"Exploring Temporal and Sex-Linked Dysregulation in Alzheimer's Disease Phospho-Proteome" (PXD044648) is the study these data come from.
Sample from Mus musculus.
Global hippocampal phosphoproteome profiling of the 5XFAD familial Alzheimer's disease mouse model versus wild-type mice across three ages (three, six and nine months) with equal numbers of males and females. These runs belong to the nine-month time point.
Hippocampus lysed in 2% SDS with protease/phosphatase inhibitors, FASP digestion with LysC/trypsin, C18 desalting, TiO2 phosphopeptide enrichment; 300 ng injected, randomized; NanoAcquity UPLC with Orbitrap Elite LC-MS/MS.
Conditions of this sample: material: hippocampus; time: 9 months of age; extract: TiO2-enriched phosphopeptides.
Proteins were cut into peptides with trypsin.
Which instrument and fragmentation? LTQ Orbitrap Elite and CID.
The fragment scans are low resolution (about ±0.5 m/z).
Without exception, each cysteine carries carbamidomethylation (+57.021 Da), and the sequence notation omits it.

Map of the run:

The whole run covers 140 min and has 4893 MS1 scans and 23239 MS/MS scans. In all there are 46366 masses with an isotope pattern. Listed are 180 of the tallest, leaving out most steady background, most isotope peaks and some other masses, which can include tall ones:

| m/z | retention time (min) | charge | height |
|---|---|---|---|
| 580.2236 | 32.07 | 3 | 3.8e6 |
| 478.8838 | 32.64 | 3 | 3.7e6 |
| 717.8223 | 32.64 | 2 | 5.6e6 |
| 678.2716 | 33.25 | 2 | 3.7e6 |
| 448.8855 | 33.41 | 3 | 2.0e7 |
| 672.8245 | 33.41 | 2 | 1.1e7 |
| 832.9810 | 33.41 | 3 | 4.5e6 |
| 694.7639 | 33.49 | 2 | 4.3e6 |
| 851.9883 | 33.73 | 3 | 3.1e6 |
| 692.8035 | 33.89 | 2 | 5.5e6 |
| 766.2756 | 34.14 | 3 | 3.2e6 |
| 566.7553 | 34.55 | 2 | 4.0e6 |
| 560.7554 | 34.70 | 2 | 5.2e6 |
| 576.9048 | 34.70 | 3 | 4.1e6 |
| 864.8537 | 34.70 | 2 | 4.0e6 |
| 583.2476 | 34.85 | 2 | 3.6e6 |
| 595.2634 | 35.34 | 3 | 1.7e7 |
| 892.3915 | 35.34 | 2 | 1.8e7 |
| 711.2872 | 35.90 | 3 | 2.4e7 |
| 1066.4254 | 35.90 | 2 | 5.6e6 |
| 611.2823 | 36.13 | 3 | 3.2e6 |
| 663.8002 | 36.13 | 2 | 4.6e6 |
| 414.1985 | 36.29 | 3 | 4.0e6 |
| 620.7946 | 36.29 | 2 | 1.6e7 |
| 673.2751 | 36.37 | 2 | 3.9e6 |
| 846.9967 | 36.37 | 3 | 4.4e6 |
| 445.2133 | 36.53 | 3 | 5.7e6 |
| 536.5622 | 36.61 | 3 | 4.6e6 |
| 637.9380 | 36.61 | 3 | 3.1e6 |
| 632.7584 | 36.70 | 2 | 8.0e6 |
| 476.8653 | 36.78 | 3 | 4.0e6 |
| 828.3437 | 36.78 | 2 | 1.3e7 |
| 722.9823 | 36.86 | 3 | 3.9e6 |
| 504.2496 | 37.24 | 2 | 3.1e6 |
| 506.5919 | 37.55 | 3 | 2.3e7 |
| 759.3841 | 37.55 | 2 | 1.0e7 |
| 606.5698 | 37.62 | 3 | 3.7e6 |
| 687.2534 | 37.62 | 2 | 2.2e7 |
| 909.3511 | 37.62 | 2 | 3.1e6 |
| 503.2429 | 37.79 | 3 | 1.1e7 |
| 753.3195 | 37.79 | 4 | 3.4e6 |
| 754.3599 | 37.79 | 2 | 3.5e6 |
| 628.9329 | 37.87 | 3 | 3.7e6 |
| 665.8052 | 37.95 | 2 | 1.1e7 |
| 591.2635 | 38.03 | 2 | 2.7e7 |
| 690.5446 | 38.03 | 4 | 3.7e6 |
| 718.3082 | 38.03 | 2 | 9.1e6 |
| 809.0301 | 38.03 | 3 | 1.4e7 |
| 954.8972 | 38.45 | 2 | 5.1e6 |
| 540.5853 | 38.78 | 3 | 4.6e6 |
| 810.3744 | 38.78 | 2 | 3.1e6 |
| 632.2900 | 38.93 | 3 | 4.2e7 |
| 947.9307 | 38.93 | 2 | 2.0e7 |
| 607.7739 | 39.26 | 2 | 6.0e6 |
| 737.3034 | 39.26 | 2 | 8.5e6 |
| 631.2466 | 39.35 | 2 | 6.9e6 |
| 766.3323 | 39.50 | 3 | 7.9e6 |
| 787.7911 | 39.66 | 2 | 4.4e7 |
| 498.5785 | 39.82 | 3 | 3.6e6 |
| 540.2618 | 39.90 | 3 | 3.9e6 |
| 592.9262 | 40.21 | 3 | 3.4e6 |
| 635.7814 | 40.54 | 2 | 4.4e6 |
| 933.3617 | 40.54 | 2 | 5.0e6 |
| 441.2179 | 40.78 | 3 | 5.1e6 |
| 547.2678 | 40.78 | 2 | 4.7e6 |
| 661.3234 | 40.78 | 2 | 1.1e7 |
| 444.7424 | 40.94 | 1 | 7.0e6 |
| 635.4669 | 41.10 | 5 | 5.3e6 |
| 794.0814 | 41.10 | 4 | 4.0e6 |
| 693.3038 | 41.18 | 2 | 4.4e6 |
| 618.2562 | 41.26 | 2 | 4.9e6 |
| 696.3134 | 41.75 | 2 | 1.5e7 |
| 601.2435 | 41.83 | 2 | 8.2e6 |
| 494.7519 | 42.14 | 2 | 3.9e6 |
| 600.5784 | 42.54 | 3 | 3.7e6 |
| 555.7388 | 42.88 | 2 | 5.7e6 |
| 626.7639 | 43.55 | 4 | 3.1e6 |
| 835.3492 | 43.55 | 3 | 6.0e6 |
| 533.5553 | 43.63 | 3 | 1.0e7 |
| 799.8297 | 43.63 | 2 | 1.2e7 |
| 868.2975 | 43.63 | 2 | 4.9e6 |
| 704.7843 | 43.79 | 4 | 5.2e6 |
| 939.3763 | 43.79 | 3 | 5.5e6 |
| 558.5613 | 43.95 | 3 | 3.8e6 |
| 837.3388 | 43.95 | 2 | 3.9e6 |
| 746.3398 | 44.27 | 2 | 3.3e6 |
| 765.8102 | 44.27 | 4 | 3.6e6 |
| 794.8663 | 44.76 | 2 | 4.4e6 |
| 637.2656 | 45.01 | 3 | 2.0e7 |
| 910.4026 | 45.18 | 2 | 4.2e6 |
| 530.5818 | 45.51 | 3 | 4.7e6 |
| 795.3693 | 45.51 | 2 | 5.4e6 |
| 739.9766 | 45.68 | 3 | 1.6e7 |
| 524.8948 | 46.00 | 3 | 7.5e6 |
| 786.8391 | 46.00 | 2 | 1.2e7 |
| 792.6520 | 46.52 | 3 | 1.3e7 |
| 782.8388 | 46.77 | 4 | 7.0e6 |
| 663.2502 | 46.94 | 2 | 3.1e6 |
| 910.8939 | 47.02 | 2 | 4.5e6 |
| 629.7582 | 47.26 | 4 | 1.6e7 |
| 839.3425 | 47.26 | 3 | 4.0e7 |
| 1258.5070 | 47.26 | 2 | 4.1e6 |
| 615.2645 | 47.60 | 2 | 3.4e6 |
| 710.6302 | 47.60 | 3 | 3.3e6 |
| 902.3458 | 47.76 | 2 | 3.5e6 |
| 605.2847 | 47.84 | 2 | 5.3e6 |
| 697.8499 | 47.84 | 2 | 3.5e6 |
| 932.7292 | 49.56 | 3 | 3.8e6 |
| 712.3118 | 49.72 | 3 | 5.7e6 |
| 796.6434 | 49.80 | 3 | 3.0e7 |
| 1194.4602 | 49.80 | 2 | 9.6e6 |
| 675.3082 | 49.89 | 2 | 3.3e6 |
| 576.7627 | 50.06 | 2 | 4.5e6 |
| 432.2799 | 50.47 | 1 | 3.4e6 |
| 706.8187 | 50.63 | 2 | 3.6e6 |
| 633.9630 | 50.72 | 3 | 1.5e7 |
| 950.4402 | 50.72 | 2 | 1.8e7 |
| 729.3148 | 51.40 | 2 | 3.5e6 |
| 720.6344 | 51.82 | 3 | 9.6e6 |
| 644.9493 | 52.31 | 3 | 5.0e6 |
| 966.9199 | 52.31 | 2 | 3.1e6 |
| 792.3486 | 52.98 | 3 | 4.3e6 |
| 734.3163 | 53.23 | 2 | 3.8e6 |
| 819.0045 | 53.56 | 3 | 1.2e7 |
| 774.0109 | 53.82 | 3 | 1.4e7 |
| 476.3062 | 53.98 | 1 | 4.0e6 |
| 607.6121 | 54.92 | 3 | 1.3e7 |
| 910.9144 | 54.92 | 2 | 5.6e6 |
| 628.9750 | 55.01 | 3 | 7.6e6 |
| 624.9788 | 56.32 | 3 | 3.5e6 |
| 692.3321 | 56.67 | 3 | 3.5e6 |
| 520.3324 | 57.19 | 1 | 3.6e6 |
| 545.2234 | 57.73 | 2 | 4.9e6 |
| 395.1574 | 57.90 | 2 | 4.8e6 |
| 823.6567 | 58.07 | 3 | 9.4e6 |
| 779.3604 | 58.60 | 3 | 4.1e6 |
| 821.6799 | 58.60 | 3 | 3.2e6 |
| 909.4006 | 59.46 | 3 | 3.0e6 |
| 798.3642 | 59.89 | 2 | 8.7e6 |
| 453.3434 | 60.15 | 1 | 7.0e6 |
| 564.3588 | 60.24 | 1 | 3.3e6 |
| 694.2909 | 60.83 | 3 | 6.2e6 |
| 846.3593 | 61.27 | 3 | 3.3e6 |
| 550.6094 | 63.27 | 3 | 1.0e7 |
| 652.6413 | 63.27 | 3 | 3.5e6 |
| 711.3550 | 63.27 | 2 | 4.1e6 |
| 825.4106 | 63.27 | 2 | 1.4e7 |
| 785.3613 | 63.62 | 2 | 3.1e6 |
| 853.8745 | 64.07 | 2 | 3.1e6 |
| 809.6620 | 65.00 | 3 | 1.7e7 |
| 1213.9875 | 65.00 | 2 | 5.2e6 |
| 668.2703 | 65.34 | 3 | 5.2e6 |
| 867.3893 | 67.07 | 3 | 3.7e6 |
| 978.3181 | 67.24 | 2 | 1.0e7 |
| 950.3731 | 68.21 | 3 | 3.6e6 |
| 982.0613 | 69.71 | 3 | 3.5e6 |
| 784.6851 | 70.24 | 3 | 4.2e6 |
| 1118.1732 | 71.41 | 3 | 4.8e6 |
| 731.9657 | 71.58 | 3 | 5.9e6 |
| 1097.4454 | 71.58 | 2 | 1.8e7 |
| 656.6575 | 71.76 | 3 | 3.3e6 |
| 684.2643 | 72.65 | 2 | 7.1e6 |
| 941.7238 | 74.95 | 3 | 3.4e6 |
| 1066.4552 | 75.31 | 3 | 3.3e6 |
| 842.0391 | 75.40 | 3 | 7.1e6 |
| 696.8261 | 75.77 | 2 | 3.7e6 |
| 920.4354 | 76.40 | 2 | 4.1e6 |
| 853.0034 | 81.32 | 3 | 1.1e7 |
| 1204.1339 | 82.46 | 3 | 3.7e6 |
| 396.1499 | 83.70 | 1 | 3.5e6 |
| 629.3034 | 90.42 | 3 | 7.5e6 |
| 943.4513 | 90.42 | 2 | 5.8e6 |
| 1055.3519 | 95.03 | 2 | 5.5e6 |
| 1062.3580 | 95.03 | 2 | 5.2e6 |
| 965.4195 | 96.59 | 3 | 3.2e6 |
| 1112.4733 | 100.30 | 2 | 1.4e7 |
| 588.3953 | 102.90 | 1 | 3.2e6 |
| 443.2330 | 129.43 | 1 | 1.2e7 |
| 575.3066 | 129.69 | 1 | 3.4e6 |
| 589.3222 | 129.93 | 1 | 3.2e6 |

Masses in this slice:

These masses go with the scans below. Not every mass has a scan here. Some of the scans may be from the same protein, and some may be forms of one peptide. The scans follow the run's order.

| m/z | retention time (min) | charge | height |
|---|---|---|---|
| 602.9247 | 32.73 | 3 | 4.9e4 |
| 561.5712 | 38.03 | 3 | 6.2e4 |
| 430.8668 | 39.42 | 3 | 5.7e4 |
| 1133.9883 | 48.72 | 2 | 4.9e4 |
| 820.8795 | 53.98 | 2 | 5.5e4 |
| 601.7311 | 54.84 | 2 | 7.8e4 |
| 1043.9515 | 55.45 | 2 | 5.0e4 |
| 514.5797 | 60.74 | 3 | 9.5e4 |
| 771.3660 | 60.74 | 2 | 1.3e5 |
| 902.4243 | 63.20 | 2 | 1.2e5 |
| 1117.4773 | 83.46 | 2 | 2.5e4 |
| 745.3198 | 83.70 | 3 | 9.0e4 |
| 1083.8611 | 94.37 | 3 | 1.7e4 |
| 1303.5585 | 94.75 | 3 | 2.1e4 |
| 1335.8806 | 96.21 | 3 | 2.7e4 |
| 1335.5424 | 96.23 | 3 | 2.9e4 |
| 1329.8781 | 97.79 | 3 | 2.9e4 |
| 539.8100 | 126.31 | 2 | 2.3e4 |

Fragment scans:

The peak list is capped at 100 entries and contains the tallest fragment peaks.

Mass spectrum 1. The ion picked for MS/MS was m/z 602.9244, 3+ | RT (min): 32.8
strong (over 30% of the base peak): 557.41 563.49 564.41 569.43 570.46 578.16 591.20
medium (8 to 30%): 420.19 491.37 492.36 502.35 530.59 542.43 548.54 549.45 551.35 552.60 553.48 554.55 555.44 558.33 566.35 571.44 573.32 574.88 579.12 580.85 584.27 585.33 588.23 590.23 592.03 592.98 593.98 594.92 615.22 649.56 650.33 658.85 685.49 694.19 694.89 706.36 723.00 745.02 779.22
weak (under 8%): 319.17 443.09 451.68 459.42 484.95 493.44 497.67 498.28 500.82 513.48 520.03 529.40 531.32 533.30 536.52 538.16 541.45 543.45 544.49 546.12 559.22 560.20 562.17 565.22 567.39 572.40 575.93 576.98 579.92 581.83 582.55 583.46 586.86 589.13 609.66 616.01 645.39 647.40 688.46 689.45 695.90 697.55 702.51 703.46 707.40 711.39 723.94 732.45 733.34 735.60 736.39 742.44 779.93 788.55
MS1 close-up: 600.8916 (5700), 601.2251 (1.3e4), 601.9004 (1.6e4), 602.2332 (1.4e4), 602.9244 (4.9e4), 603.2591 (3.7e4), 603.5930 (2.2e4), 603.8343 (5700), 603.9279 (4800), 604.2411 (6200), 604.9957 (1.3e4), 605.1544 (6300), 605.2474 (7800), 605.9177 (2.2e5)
Explained peaks: 319.17 y_3 +SGR, 420.19 y_4 +T, 491.37 y_5 +A, 578.16 y_6 +S, 706.36 y_8 +GA, 551.35 b_10^2, 615.22 b_12^2 +GA, 658.85 b_13^2 +S, 745.02 b_15^2 +AT, 502.35 b_10-98^2, 566.35 b_12-98^2, 707.40 y_8 isotope
Ranking:
1. SRTGSES[+79.9663]SQTGASATSGR, 0.50
2. SRTGS[+79.9663]ESSQTGASATSGR, 0.20
3. S[+79.9663]RTGSESSQTGASATSGR, 0.15
4. SRTGSESS[+79.9663]QTGASATSGR, 0.10
These differ only in where the modification sits.
From: Eukaryotic translation initiation factor 4B (Eif4b, Q8BGD9)

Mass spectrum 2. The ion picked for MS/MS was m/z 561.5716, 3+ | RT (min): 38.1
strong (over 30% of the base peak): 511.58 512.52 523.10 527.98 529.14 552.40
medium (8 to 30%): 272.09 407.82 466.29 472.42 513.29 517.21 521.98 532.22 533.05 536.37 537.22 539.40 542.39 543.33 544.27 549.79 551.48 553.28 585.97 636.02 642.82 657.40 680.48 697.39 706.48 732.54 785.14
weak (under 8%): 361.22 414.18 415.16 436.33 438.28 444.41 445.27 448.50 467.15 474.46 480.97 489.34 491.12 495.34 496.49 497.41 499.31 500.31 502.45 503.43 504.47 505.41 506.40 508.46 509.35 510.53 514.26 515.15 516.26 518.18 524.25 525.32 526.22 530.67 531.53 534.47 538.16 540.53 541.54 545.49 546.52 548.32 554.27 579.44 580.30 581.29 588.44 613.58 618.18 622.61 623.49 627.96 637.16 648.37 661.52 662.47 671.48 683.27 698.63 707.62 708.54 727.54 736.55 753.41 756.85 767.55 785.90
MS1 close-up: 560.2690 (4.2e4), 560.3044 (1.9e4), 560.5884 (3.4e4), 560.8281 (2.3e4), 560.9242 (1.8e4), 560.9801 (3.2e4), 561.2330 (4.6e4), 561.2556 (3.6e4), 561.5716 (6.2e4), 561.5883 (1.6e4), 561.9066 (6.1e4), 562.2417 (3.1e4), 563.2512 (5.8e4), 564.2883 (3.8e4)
Explained peaks: 407.82 y_6^2, 472.42 y_7^2 +E, 785.14 y_13^2, 272.09 y_2 or b_3, 657.40 b_12-98^2 or y_11-98^2, 697.39 b_12-18^2 or y_11-18^2, 706.48 y_11^2 or b_12^2
Ranking:
1. LGTS[+79.9663]DGEEERQEPR, 0.70
2. LGT[+79.9663]SDGEEERQEPR, 0.30
These differ only in where the modification sits.
From: tRNA methyltransferase 10 homolog A (Trmt10a, Q8C1Z8)

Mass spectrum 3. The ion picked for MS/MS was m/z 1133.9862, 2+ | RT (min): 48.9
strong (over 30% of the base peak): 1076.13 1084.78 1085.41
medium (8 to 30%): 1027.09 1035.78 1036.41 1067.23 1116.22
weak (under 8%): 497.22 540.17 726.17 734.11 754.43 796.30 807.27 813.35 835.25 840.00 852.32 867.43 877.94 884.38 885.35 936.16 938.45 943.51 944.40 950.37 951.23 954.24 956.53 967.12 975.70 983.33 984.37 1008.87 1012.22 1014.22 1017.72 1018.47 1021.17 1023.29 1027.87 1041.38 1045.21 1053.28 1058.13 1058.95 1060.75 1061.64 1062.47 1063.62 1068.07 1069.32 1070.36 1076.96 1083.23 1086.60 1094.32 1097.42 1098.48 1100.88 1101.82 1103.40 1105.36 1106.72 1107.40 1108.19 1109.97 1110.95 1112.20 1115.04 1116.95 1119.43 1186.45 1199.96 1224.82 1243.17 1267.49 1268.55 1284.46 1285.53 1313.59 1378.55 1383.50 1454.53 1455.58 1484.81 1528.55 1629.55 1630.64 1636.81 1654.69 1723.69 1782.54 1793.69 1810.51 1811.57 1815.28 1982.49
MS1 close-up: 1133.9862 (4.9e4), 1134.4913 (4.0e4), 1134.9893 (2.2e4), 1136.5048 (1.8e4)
Explained peaks: 813.35 y_7, 884.38 y_8 +A, 983.33 y_9 +V, 1098.48 y_10 +D, 1629.55 y_15, 1284.46 b_11, 1383.50 b_12 +V, 1454.53 b_13 +A, 540.17 b_5-98, 943.51 b_9-98, 1084.78 precursor-98^2, 944.40 b_9-98 isotope, 984.37 y_9 isotope, 1455.58 b_13 isotope
Ranking:
1. RQSS[+79.9663]VTSQSQDVASLSS[+79.9663]PSR, 0.25
2. RQS[+79.9663]SVTSQSQDVASLSS[+79.9663]PSR, 0.25
3. RQSS[+79.9663]VTSQSQDVASLS[+79.9663]SPSR, 0.15
4. RQS[+79.9663]SVTSQSQDVASLS[+79.9663]SPSR, 0.10
These differ only in where the modification sits.
From: Calcium-transporting ATPase (Atp2b2, S4R1C4), if the peptide is right

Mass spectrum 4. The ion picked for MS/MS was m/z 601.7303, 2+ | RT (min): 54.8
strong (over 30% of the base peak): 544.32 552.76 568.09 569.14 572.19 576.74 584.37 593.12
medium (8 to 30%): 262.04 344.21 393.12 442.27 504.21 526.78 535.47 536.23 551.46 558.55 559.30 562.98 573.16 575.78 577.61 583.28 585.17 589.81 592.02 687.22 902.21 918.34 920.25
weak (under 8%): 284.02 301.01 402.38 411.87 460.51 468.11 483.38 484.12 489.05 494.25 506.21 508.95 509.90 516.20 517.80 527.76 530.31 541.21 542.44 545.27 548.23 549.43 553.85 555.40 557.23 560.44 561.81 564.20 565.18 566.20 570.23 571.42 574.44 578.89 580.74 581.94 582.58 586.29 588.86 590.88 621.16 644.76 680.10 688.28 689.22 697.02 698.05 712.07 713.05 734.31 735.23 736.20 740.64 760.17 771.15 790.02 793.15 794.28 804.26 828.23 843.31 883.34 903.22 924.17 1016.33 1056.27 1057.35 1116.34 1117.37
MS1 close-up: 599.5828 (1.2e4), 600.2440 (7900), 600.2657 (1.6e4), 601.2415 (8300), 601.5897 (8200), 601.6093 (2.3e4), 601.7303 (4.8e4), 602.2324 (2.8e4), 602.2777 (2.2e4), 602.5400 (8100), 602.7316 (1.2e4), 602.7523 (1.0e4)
Explained peaks: 262.04 y_2 +DK, 393.12 y_3 +M, 506.21 y_4 +L, 902.21 y_7 +S[+79.9663]ND, 1016.33 y_8 +N, 301.01 b_2 +WN, 468.11 b_3 +S[+79.9663], 1056.27 b_8, 804.26 y_7-98, 918.34 y_8-98, 284.02 b_2-17, 484.12 b_4-98, 680.10 b_5-17, 843.31 b_7-98, 552.76 precursor-98^2, 593.12 precursor-18^2, 903.22 y_7 isotope, 1057.35 b_8 isotope
Ranking:
1. WNS[+79.9663]NDLMDK, 0.99
From: Membrane-associated phosphatidylinositol transfer protein 2 (Pitpnm2, Q6ZPQ6)

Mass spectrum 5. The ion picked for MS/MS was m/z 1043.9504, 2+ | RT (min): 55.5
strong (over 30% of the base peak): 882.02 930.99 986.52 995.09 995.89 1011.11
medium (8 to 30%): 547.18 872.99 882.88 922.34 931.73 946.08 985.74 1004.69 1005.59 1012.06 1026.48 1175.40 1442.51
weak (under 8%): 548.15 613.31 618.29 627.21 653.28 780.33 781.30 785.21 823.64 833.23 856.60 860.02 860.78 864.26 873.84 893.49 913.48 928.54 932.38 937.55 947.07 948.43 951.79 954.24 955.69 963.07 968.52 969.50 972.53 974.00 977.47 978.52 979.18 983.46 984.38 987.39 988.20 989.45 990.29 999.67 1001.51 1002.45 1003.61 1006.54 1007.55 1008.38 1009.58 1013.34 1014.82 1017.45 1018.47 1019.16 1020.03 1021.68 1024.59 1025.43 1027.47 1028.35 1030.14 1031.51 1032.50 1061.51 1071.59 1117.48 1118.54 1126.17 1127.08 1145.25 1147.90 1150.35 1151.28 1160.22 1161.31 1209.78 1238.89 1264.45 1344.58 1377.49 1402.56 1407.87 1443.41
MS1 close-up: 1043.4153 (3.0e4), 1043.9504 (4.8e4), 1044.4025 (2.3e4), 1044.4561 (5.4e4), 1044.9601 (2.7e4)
Explained peaks: 547.18 y_5, 618.29 y_6 +A, 785.21 y_7 +S[+79.9663], 983.46 y_9 +PT, 1150.35 y_10 +S[+79.9663], 1264.45 y_11 +N, 1377.49 y_12 +L, 930.99 y_16^2, 937.55 b_8, 882.02 y_16-98^2, 1442.51 b_13-98, 995.09 precursor-98^2, 548.15 y_5 isotope, 984.38 y_9 isotope, 1151.28 y_10 isotope, 1443.41 b_13-98 isotope
Ranking:
1. IIPQEELNS[+79.9663]PTS[+79.9663]APSSEK, 0.75
2. IIPQEELNSPT[+79.9663]S[+79.9663]APSSEK, 0.10
These differ only in where the modification sits.
From: Membrane-associated guanylate kinase, WW and PDZ domain-containing protein 2 (Magi2, Q9WVQ1)

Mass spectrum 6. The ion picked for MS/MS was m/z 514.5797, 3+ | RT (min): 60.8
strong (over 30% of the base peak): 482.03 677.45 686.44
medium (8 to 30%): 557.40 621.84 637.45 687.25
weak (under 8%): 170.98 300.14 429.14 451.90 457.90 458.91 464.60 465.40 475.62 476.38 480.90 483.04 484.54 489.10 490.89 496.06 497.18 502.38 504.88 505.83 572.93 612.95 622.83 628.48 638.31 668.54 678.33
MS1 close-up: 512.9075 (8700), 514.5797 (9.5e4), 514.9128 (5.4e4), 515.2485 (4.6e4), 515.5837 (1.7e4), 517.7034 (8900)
Explained peaks: 557.40 y_9^2, 621.84 y_10^2 +E, 686.44 y_11^2 +E, 170.98 b_2 +AV, 429.14 b_4 +EE, 612.95 y_10-18^2, 637.45 y_11-98^2, 677.45 y_11-18^2, 482.03 precursor-98^3
Ranking:
1. AVEEPLNAFKES[+79.9663]K, 0.90
From: Leukocyte surface antigen CD47 (Cd47, A0A2R8W6P0)

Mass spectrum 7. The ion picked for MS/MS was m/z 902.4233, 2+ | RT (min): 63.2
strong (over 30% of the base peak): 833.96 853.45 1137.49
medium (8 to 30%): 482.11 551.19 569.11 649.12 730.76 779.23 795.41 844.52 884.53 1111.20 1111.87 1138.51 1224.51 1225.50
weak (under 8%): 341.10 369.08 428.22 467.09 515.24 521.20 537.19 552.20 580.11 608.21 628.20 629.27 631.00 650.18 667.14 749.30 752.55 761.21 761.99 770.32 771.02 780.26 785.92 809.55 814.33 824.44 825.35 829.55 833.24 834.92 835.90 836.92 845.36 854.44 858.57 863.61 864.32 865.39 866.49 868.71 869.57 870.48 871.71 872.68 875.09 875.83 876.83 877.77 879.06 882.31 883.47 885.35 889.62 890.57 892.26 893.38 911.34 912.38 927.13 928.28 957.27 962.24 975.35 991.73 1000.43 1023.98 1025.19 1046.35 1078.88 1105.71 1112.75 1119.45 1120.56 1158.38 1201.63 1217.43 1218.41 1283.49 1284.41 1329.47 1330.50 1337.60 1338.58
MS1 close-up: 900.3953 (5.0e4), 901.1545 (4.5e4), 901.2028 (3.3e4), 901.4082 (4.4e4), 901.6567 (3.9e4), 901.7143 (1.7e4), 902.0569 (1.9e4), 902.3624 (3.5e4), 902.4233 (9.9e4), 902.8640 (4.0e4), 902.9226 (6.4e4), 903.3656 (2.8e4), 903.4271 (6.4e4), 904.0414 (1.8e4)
Explained peaks: 341.10 y_3 +PPK, 428.22 y_4 +S, 515.24 y_5 +S, 628.20 y_6 +L, 824.44 y_8 +PV, 911.34 y_9 +S, 1137.49 y_11 +PE, 1224.51 y_12 +S, 1337.60 y_13 +L, 467.09 b_4, 580.11 b_5 +L, 667.14 b_6 +S, 369.08 b_4-98, 482.11 b_5-98, 569.11 b_6-98, 649.12 b_6-18, 795.41 b_8-98, 882.31 b_9-98, 962.24 b_9-18, 1158.38 b_11-18, 853.45 precursor-98^2, 825.35 y_8 isotope, 912.38 y_9 isotope, 1138.51 y_11 isotope, 1225.50 y_12 isotope, 1338.58 y_13 isotope
Ranking:
1. S[+79.9663]PSDLSPESPVLSSPPK, 0.80
2. SPS[+79.9663]DLSPESPVLSSPPK, 0.15
These differ only in where the modification sits.
From: Stathmin-3 (Stmn3, O70166)

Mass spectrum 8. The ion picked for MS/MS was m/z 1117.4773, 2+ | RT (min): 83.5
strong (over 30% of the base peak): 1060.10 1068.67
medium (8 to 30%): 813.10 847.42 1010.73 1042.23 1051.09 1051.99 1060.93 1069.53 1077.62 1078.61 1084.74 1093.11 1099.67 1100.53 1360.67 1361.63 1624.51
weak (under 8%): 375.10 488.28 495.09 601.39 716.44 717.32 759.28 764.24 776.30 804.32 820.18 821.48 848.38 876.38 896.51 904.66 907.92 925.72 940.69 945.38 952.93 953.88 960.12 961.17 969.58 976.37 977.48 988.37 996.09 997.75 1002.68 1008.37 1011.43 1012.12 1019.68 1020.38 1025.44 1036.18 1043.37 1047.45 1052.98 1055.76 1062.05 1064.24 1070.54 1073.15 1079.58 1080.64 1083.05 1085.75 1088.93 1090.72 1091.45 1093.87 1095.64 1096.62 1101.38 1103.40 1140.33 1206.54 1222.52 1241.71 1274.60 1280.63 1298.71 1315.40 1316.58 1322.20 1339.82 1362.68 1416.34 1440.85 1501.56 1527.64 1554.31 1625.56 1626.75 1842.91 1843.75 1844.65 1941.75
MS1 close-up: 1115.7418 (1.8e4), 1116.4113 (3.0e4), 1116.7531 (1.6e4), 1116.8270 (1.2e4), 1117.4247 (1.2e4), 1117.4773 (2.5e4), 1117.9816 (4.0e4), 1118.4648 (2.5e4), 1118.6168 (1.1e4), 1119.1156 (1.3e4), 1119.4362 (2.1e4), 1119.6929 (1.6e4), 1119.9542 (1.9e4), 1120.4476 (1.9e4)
Explained peaks: 375.10 y_3 +VTR, 488.28 y_4 +L, 601.39 y_5 +L, 716.44 y_6 +D, 847.42 y_7 +M, 976.37 y_8 +E, 1077.62 y_9 +T, 1206.54 y_10 +E, 1360.67 y_12 +PG, 1527.64 y_13 +S[+79.9663], 1624.51 y_14 +P, 813.10 y_14^2, 776.30 b_7-98, 1011.43 b_9-17, 1140.33 b_10-17, 1501.56 b_13-17, 1941.75 b_17-17, 1068.67 precursor-98^2, 848.38 y_7 isotope, 977.48 y_8 isotope, 1078.61 y_9 isotope, 1361.63 y_12 isotope, 1625.56 y_14 isotope
Ranking:
1. QSLNS[+79.9663]PS[+79.9663]PGETEMDLLVTR, 0.95
From: RIKEN cDNA D430041D05 gene (D430041D05Rik, A0A2R8VKG2)

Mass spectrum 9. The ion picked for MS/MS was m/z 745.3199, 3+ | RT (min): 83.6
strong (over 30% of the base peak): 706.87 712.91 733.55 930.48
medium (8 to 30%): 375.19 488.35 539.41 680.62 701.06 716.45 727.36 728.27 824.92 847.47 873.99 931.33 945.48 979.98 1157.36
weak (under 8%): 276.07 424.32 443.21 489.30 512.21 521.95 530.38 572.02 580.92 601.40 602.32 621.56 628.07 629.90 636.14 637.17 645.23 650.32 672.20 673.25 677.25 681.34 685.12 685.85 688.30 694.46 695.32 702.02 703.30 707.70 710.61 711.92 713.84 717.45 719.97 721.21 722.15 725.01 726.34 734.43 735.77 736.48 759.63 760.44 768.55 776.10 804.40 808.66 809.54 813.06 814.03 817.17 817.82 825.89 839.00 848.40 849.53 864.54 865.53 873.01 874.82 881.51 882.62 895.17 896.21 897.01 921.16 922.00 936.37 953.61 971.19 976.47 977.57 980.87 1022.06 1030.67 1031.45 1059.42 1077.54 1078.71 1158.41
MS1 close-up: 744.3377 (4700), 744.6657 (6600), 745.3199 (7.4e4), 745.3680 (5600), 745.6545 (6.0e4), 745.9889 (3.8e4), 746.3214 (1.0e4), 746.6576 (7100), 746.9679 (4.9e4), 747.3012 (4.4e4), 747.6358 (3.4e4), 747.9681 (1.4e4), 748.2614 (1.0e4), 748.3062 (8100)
Same neutral mass as scan 8, at another charge and at about the same time. Recurring here: scan 8's y_3, y_4, y_5, y_6, y_7, y_8 and y_9.
Explained peaks: 276.07 y_2 +TR, 375.19 y_3 +V, 488.35 y_4 +L, 601.40 y_5 +L, 716.45 y_6 +D, 847.47 y_7 +M, 976.47 y_8 +E, 1077.54 y_9 +T, 539.41 y_9^2, 680.62 y_12^2 +PGE, 443.21 b_4, 1157.36 b_10, 873.99 b_15^2, 930.48 b_16^2 +L, 979.98 b_17^2 +V, 512.21 b_5-98, 824.92 b_15-98^2, 712.91 precursor-98^3, 489.30 y_4 isotope, 602.32 y_5 isotope, 717.45 y_6 isotope, 848.40 y_7 isotope, 977.57 y_8 isotope, 1158.41 b_10 isotope
Ranking:
1. QSLNS[+79.9663]PS[+79.9663]PGETEMDLLVTR, 0.85
From: RIKEN cDNA D430041D05 gene (D430041D05Rik, A0A2R8VKG2)

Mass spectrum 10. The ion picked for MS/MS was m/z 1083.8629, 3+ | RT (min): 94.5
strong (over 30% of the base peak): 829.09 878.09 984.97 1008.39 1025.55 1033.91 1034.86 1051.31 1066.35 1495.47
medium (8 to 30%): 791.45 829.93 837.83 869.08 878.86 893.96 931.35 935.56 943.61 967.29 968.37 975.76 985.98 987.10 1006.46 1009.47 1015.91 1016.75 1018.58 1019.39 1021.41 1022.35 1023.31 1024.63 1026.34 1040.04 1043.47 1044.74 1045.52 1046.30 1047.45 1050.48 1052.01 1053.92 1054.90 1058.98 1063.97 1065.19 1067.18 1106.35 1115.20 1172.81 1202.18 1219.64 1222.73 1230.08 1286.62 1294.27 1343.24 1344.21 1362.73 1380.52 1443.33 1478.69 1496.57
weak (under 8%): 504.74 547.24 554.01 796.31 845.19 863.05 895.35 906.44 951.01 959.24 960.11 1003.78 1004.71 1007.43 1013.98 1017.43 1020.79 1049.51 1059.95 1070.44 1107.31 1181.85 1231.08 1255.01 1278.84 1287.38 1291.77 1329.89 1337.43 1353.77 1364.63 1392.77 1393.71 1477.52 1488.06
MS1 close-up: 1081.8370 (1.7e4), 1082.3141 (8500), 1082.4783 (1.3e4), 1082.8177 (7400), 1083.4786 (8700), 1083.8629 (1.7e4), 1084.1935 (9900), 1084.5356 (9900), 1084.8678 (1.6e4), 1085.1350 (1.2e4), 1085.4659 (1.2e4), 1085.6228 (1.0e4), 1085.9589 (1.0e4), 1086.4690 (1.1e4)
Explained peaks: 1106.35 y_9, 1219.64 y_10 +I, 878.09 y_15^2, 935.56 y_16^2 +D, 1115.20 y_19^2 +PFD, 1172.81 y_20^2 +D, 1230.08 y_21^2 +D, 1286.62 y_22^2 +L, 1343.24 y_23^2 +I, 1392.77 y_24^2 +V, 1443.33 y_25^2 +T, 791.45 b_7, 906.44 b_8 +D, 1021.41 b_9 +D, 1495.47 b_13, 1015.91 b_18^2, 796.31 y_7-98, 504.74 y_9-98^2, 1017.43 y_18-98^2, 1294.27 y_23-98^2, 1362.73 b_12-18, 1478.69 b_13-17, 829.09 y_15-98^2 or y_14^2, 1008.39 y_26^3 or y_9-98, 1066.35 y_18^2 or y_19-98^2, 1051.31 precursor-98^3, 1022.35 b_9 isotope, 1107.31 y_9 isotope, 1496.57 b_13 isotope
Ranking:
1. INHTVILDDPFDDPPDLLIPDRS[+79.9663]PEPTK, 0.90
2. INHTVILDDPFDDPPDLLIPDRSPEPT[+79.9663]K, 0.10
These differ only in where the modification sits.
From: Peptidyl-prolyl cis-trans isomerase-like 4 (Ppil4, Q9CXG3)

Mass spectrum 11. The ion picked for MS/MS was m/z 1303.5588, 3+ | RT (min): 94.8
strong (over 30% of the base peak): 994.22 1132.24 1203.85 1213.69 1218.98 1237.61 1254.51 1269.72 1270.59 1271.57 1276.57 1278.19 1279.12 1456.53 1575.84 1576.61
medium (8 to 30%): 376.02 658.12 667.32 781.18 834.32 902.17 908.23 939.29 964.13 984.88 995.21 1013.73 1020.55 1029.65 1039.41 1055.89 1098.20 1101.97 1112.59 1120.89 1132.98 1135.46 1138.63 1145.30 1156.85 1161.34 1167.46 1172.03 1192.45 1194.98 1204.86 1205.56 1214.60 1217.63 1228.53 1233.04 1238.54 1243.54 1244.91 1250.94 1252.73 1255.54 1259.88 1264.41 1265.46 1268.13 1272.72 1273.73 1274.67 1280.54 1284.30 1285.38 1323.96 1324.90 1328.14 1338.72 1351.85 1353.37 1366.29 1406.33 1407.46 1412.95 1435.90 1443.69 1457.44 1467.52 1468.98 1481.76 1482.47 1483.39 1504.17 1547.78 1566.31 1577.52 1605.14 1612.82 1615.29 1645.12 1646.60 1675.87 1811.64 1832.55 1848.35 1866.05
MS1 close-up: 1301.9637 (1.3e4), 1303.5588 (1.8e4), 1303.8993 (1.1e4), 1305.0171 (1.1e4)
Explained peaks: 376.02 y_4, 667.32 y_7 +GAY, 1039.41 y_20^2, 1132.24 y_22^2 +GE, 1213.69 y_23^2 +Y, 1278.19 y_24^2 +E, 781.18 b_6, 939.29 b_8 +SA, 1254.51 b_11 +DSL, 1353.37 b_12 +V, 1482.47 b_13 +E, 1848.35 y_35-98^2, 1832.55 b_35-98^2, 1483.39 b_13 isotope
Ranking:
1. NMQPT[+79.9663]ESADSLVEYGEGDQSIFNEDGSFIGAYTGAK isolated at M+1, 0.50
2. NMQPTES[+79.9663]ADSLVEYGEGDQSIFNEDGSFIGAYTGAK isolated at M+1, 0.30
These differ only in where the modification sits.
From: Neural cell adhesion molecule L1-like protein (Chl1, P70232)

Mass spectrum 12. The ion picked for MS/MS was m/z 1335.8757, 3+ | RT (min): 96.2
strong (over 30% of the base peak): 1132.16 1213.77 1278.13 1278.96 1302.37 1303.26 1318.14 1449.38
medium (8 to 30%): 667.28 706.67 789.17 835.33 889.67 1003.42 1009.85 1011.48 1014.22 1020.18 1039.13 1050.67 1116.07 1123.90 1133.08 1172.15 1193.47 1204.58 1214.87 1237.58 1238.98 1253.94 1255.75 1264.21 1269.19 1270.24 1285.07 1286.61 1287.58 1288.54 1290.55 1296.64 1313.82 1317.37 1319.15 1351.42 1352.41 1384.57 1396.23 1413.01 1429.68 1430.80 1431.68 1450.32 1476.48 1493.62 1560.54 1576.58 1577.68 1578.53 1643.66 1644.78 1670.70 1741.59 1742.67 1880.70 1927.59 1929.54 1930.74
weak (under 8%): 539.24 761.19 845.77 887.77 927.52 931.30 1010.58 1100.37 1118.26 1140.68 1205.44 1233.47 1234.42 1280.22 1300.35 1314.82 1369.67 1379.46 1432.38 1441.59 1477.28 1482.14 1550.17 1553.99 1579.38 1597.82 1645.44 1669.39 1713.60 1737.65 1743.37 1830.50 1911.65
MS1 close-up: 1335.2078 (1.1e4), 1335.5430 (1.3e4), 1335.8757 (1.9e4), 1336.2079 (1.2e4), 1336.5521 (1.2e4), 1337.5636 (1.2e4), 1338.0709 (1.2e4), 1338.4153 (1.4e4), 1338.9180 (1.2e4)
Explained peaks: 539.24 y_5, 667.28 y_7 +GA, 927.52 y_9 +FI, 1429.68 y_14, 1576.58 y_15 +F, 1010.58 y_19^2, 1039.13 y_20^2 +G, 1132.16 y_22^2 +GE, 1213.77 y_23^2 +Y, 1278.13 y_24^2 +E, 1384.57 y_26^2 +LV, 1560.54 y_29^2 +ADS[+79.9663], 1351.42 b_11, 1742.67 b_14 +VEY, 1050.67 b_18^2, 1288.54 b_22^2, 1269.19 y_24-18^2, 1352.41 b_12-98, 1432.38 b_12-18, 1830.50 b_16-98, 1911.65 b_16-17, 1296.64 b_23-98^2, 1880.70 b_35-98^2, 1303.26 precursor-98^3, 1430.80 y_14 isotope
Ranking:
1. N[+0.9840]M[+15.9949]QPT[+79.9663]ESADS[+79.9663]LVEYGEGDQSIFNEDGSFIGAYTGAK isolated at M+1, 0.25
2. NM[+15.9949]QPT[+79.9663]ES[+79.9663]ADSLVEYGEGDQSIFNEDGSFIGAYTGAK isolated at M+2, 0.20
3. NM[+15.9949]QPTES[+79.9663]ADS[+79.9663]LVEYGEGDQSIFNEDGSFIGAYTGAK isolated at M+2, 0.20
4. NM[+15.9949]QPT[+79.9663]ESADS[+79.9663]LVEYGEGDQSIFNEDGSFIGAYTGAK isolated at M+2, 0.15
From: Neural cell adhesion molecule L1-like protein (Chl1, P70232), if the peptide is right

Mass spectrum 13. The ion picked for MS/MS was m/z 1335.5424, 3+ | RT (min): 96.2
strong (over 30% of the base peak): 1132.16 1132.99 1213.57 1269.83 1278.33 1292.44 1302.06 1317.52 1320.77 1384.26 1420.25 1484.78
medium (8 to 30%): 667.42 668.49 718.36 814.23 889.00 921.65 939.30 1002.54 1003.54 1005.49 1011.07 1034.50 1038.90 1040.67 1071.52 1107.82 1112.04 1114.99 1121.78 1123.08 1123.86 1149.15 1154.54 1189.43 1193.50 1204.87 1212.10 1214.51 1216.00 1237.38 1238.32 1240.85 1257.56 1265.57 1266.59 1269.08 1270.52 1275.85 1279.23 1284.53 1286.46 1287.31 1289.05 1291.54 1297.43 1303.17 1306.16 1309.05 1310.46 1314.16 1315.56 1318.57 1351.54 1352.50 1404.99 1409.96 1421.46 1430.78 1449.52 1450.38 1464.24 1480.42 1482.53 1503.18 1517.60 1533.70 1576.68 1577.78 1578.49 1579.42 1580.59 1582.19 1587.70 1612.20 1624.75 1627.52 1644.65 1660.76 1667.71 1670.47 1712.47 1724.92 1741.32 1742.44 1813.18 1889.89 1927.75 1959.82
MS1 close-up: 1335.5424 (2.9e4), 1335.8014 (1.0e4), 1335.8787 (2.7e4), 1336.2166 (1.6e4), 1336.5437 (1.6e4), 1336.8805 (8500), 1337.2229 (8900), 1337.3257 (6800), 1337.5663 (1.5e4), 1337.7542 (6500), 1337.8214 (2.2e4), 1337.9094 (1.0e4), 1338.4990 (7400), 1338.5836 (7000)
Explained peaks: 667.42 y_7, 1071.52 y_11, 1315.56 y_13 +ED, 1576.68 y_15 +FN, 1038.90 y_20^2, 1132.16 y_22^2 +GE, 1213.57 y_23^2 +Y, 1278.33 y_24^2 +E, 1384.26 y_26^2 +LV, 1237.38 b_10, 1449.52 b_12 +LV, 1578.49 b_13 +E, 1927.75 b_16 +YGE, 1351.54 b_12-98, 668.49 y_7 isotope, 1352.50 b_12-98 isotope, 1450.38 b_12 isotope, 1577.78 y_15 isotope, 1579.42 b_13 isotope
Ranking:
1. NM[+15.9949]QPT[+79.9663]ES[+79.9663]ADSLVEYGEGDQSIFNEDGSFIGAYTGAK isolated at M+1, 0.30
2. NM[+15.9949]QPTES[+79.9663]ADS[+79.9663]LVEYGEGDQSIFNEDGSFIGAYTGAK isolated at M+1, 0.25
3. N[+0.9840]M[+15.9949]QPT[+79.9663]ES[+79.9663]ADSLVEYGEGDQSIFNEDGSFIGAYTGAK, 0.20
4. NM[+15.9949]QPT[+79.9663]ESADS[+79.9663]LVEYGEGDQSIFNEDGSFIGAYTGAK isolated at M+1, 0.15
From: Neural cell adhesion molecule L1-like protein (Chl1, P70232)

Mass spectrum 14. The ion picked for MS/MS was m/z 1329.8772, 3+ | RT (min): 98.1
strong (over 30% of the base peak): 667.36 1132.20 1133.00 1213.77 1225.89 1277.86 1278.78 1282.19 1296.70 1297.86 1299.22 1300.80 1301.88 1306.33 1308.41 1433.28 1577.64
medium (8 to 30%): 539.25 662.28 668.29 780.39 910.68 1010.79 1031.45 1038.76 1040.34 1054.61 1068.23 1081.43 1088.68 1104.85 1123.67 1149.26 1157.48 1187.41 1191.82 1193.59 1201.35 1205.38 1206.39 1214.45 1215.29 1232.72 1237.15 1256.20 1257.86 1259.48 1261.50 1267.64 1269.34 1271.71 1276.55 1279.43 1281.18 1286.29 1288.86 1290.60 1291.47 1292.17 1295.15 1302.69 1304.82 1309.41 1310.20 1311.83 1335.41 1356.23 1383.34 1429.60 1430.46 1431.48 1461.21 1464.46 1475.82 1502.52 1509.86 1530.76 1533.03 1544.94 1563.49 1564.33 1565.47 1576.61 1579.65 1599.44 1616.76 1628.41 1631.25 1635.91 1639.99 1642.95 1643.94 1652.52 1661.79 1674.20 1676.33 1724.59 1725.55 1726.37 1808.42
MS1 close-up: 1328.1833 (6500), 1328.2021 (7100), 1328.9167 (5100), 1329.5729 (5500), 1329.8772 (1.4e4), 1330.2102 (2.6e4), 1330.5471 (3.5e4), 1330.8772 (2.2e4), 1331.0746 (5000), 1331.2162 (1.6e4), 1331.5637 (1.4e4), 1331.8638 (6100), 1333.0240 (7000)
Explained peaks: 539.25 y_5, 667.36 y_7 +GA, 780.39 y_8 +I, 1429.60 y_14, 1576.61 y_15 +F, 1132.20 y_22^2, 1213.77 y_23^2 +Y, 1277.86 y_24^2 +E, 1433.28 b_12, 1725.55 b_14 +EY, 1335.41 b_12-98, 1464.46 b_13-98, 1157.48 b_21-98^2, 1676.33 b_31-98^2, 668.29 y_7 isotope, 1726.37 b_14 isotope
Ranking:
1. NMQPTES[+79.9663]ADS[+79.9663]LVEYGEGDQSIFNEDGSFIGAYTGAK, 0.45
2. NMQPT[+79.9663]ESADS[+79.9663]LVEYGEGDQSIFNEDGSFIGAYTGAK, 0.25
3. NMQPT[+79.9663]ES[+79.9663]ADSLVEYGEGDQSIFNEDGSFIGAYTGAK, 0.15
These differ only in where the modification sits.
From: Neural cell adhesion molecule L1-like protein (Chl1, P70232)

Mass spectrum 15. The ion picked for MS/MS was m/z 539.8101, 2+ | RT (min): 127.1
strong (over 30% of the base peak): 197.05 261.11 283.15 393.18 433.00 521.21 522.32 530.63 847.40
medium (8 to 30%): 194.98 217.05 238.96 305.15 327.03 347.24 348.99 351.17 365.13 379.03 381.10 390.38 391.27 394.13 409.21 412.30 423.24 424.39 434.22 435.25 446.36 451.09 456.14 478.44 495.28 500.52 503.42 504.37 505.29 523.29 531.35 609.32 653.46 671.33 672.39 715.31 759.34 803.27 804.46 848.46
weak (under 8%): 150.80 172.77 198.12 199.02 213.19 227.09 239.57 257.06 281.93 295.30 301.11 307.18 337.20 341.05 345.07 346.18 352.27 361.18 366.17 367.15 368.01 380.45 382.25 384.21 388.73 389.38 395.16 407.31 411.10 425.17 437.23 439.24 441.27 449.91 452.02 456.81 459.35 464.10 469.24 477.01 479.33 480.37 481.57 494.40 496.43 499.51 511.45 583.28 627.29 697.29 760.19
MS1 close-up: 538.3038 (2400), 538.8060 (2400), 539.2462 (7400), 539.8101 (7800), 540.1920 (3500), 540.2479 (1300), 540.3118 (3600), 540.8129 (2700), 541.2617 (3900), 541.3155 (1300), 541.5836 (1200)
Explained peaks: none made
Ranking: unidentified

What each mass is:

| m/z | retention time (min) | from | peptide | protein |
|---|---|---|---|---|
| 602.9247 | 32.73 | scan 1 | SRTGSES[+79.9663]SQTGASATSGR (site uncertain) | Eif4b |
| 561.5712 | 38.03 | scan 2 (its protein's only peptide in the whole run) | LGTS[+79.9663]DGEEERQEPR (site uncertain) | Trmt10a (rests on one peptide) |
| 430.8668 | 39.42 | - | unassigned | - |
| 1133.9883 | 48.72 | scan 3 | RQSS[+79.9663]VTSQSQDVASLSS[+79.9663]PSR (only a guess) | Atp2b2, if the peptide is right |
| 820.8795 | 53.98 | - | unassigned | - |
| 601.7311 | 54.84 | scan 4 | WNS[+79.9663]NDLMDK | Pitpnm2 |
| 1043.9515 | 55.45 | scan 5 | IIPQEELNS[+79.9663]PTS[+79.9663]APSSEK (site uncertain) | Magi2 |
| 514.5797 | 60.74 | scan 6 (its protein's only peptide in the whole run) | AVEEPLNAFKES[+79.9663]K | Cd47 (rests on one peptide) |
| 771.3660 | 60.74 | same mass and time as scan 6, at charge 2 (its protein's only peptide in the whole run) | AVEEPLNAFKES[+79.9663]K | Cd47 (rests on one peptide) |
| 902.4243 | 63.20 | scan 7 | S[+79.9663]PSDLSPESPVLSSPPK (site uncertain) | Stmn3 |
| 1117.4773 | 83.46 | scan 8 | QSLNS[+79.9663]PS[+79.9663]PGETEMDLLVTR | RIKEN cDNA D430041D05 gene (A0A2R8VKG2) |
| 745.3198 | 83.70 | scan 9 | QSLNS[+79.9663]PS[+79.9663]PGETEMDLLVTR | RIKEN cDNA D430041D05 gene (A0A2R8VKG2) |
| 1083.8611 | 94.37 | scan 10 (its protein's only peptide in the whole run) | INHTVILDDPFDDPPDLLIPDRS[+79.9663]PEPTK (site uncertain) | Ppil4 (rests on one peptide) |
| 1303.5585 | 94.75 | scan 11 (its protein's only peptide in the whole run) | NMQPT[+79.9663]ESADSLVEYGEGDQSIFNEDGSFIGAYTGAK isolated at M+1 (site uncertain) | Chl1 (rests on one peptide) |
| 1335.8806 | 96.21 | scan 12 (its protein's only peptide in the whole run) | N[+0.9840]M[+15.9949]QPT[+79.9663]ESADS[+79.9663]LVEYGEGDQSIFNEDGSFIGAYTGAK isolated at M+1 (only a guess) | Chl1, if the peptide is right (rests on one peptide) |
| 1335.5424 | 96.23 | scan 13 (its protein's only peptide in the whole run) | NM[+15.9949]QPT[+79.9663]ES[+79.9663]ADSLVEYGEGDQSIFNEDGSFIGAYTGAK isolated at M+1 (modification uncertain) | Chl1 (rests on one peptide) |
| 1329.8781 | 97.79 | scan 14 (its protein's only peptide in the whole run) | NMQPTES[+79.9663]ADS[+79.9663]LVEYGEGDQSIFNEDGSFIGAYTGAK (site uncertain) | Chl1 (rests on one peptide) |
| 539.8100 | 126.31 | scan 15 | unassigned | - |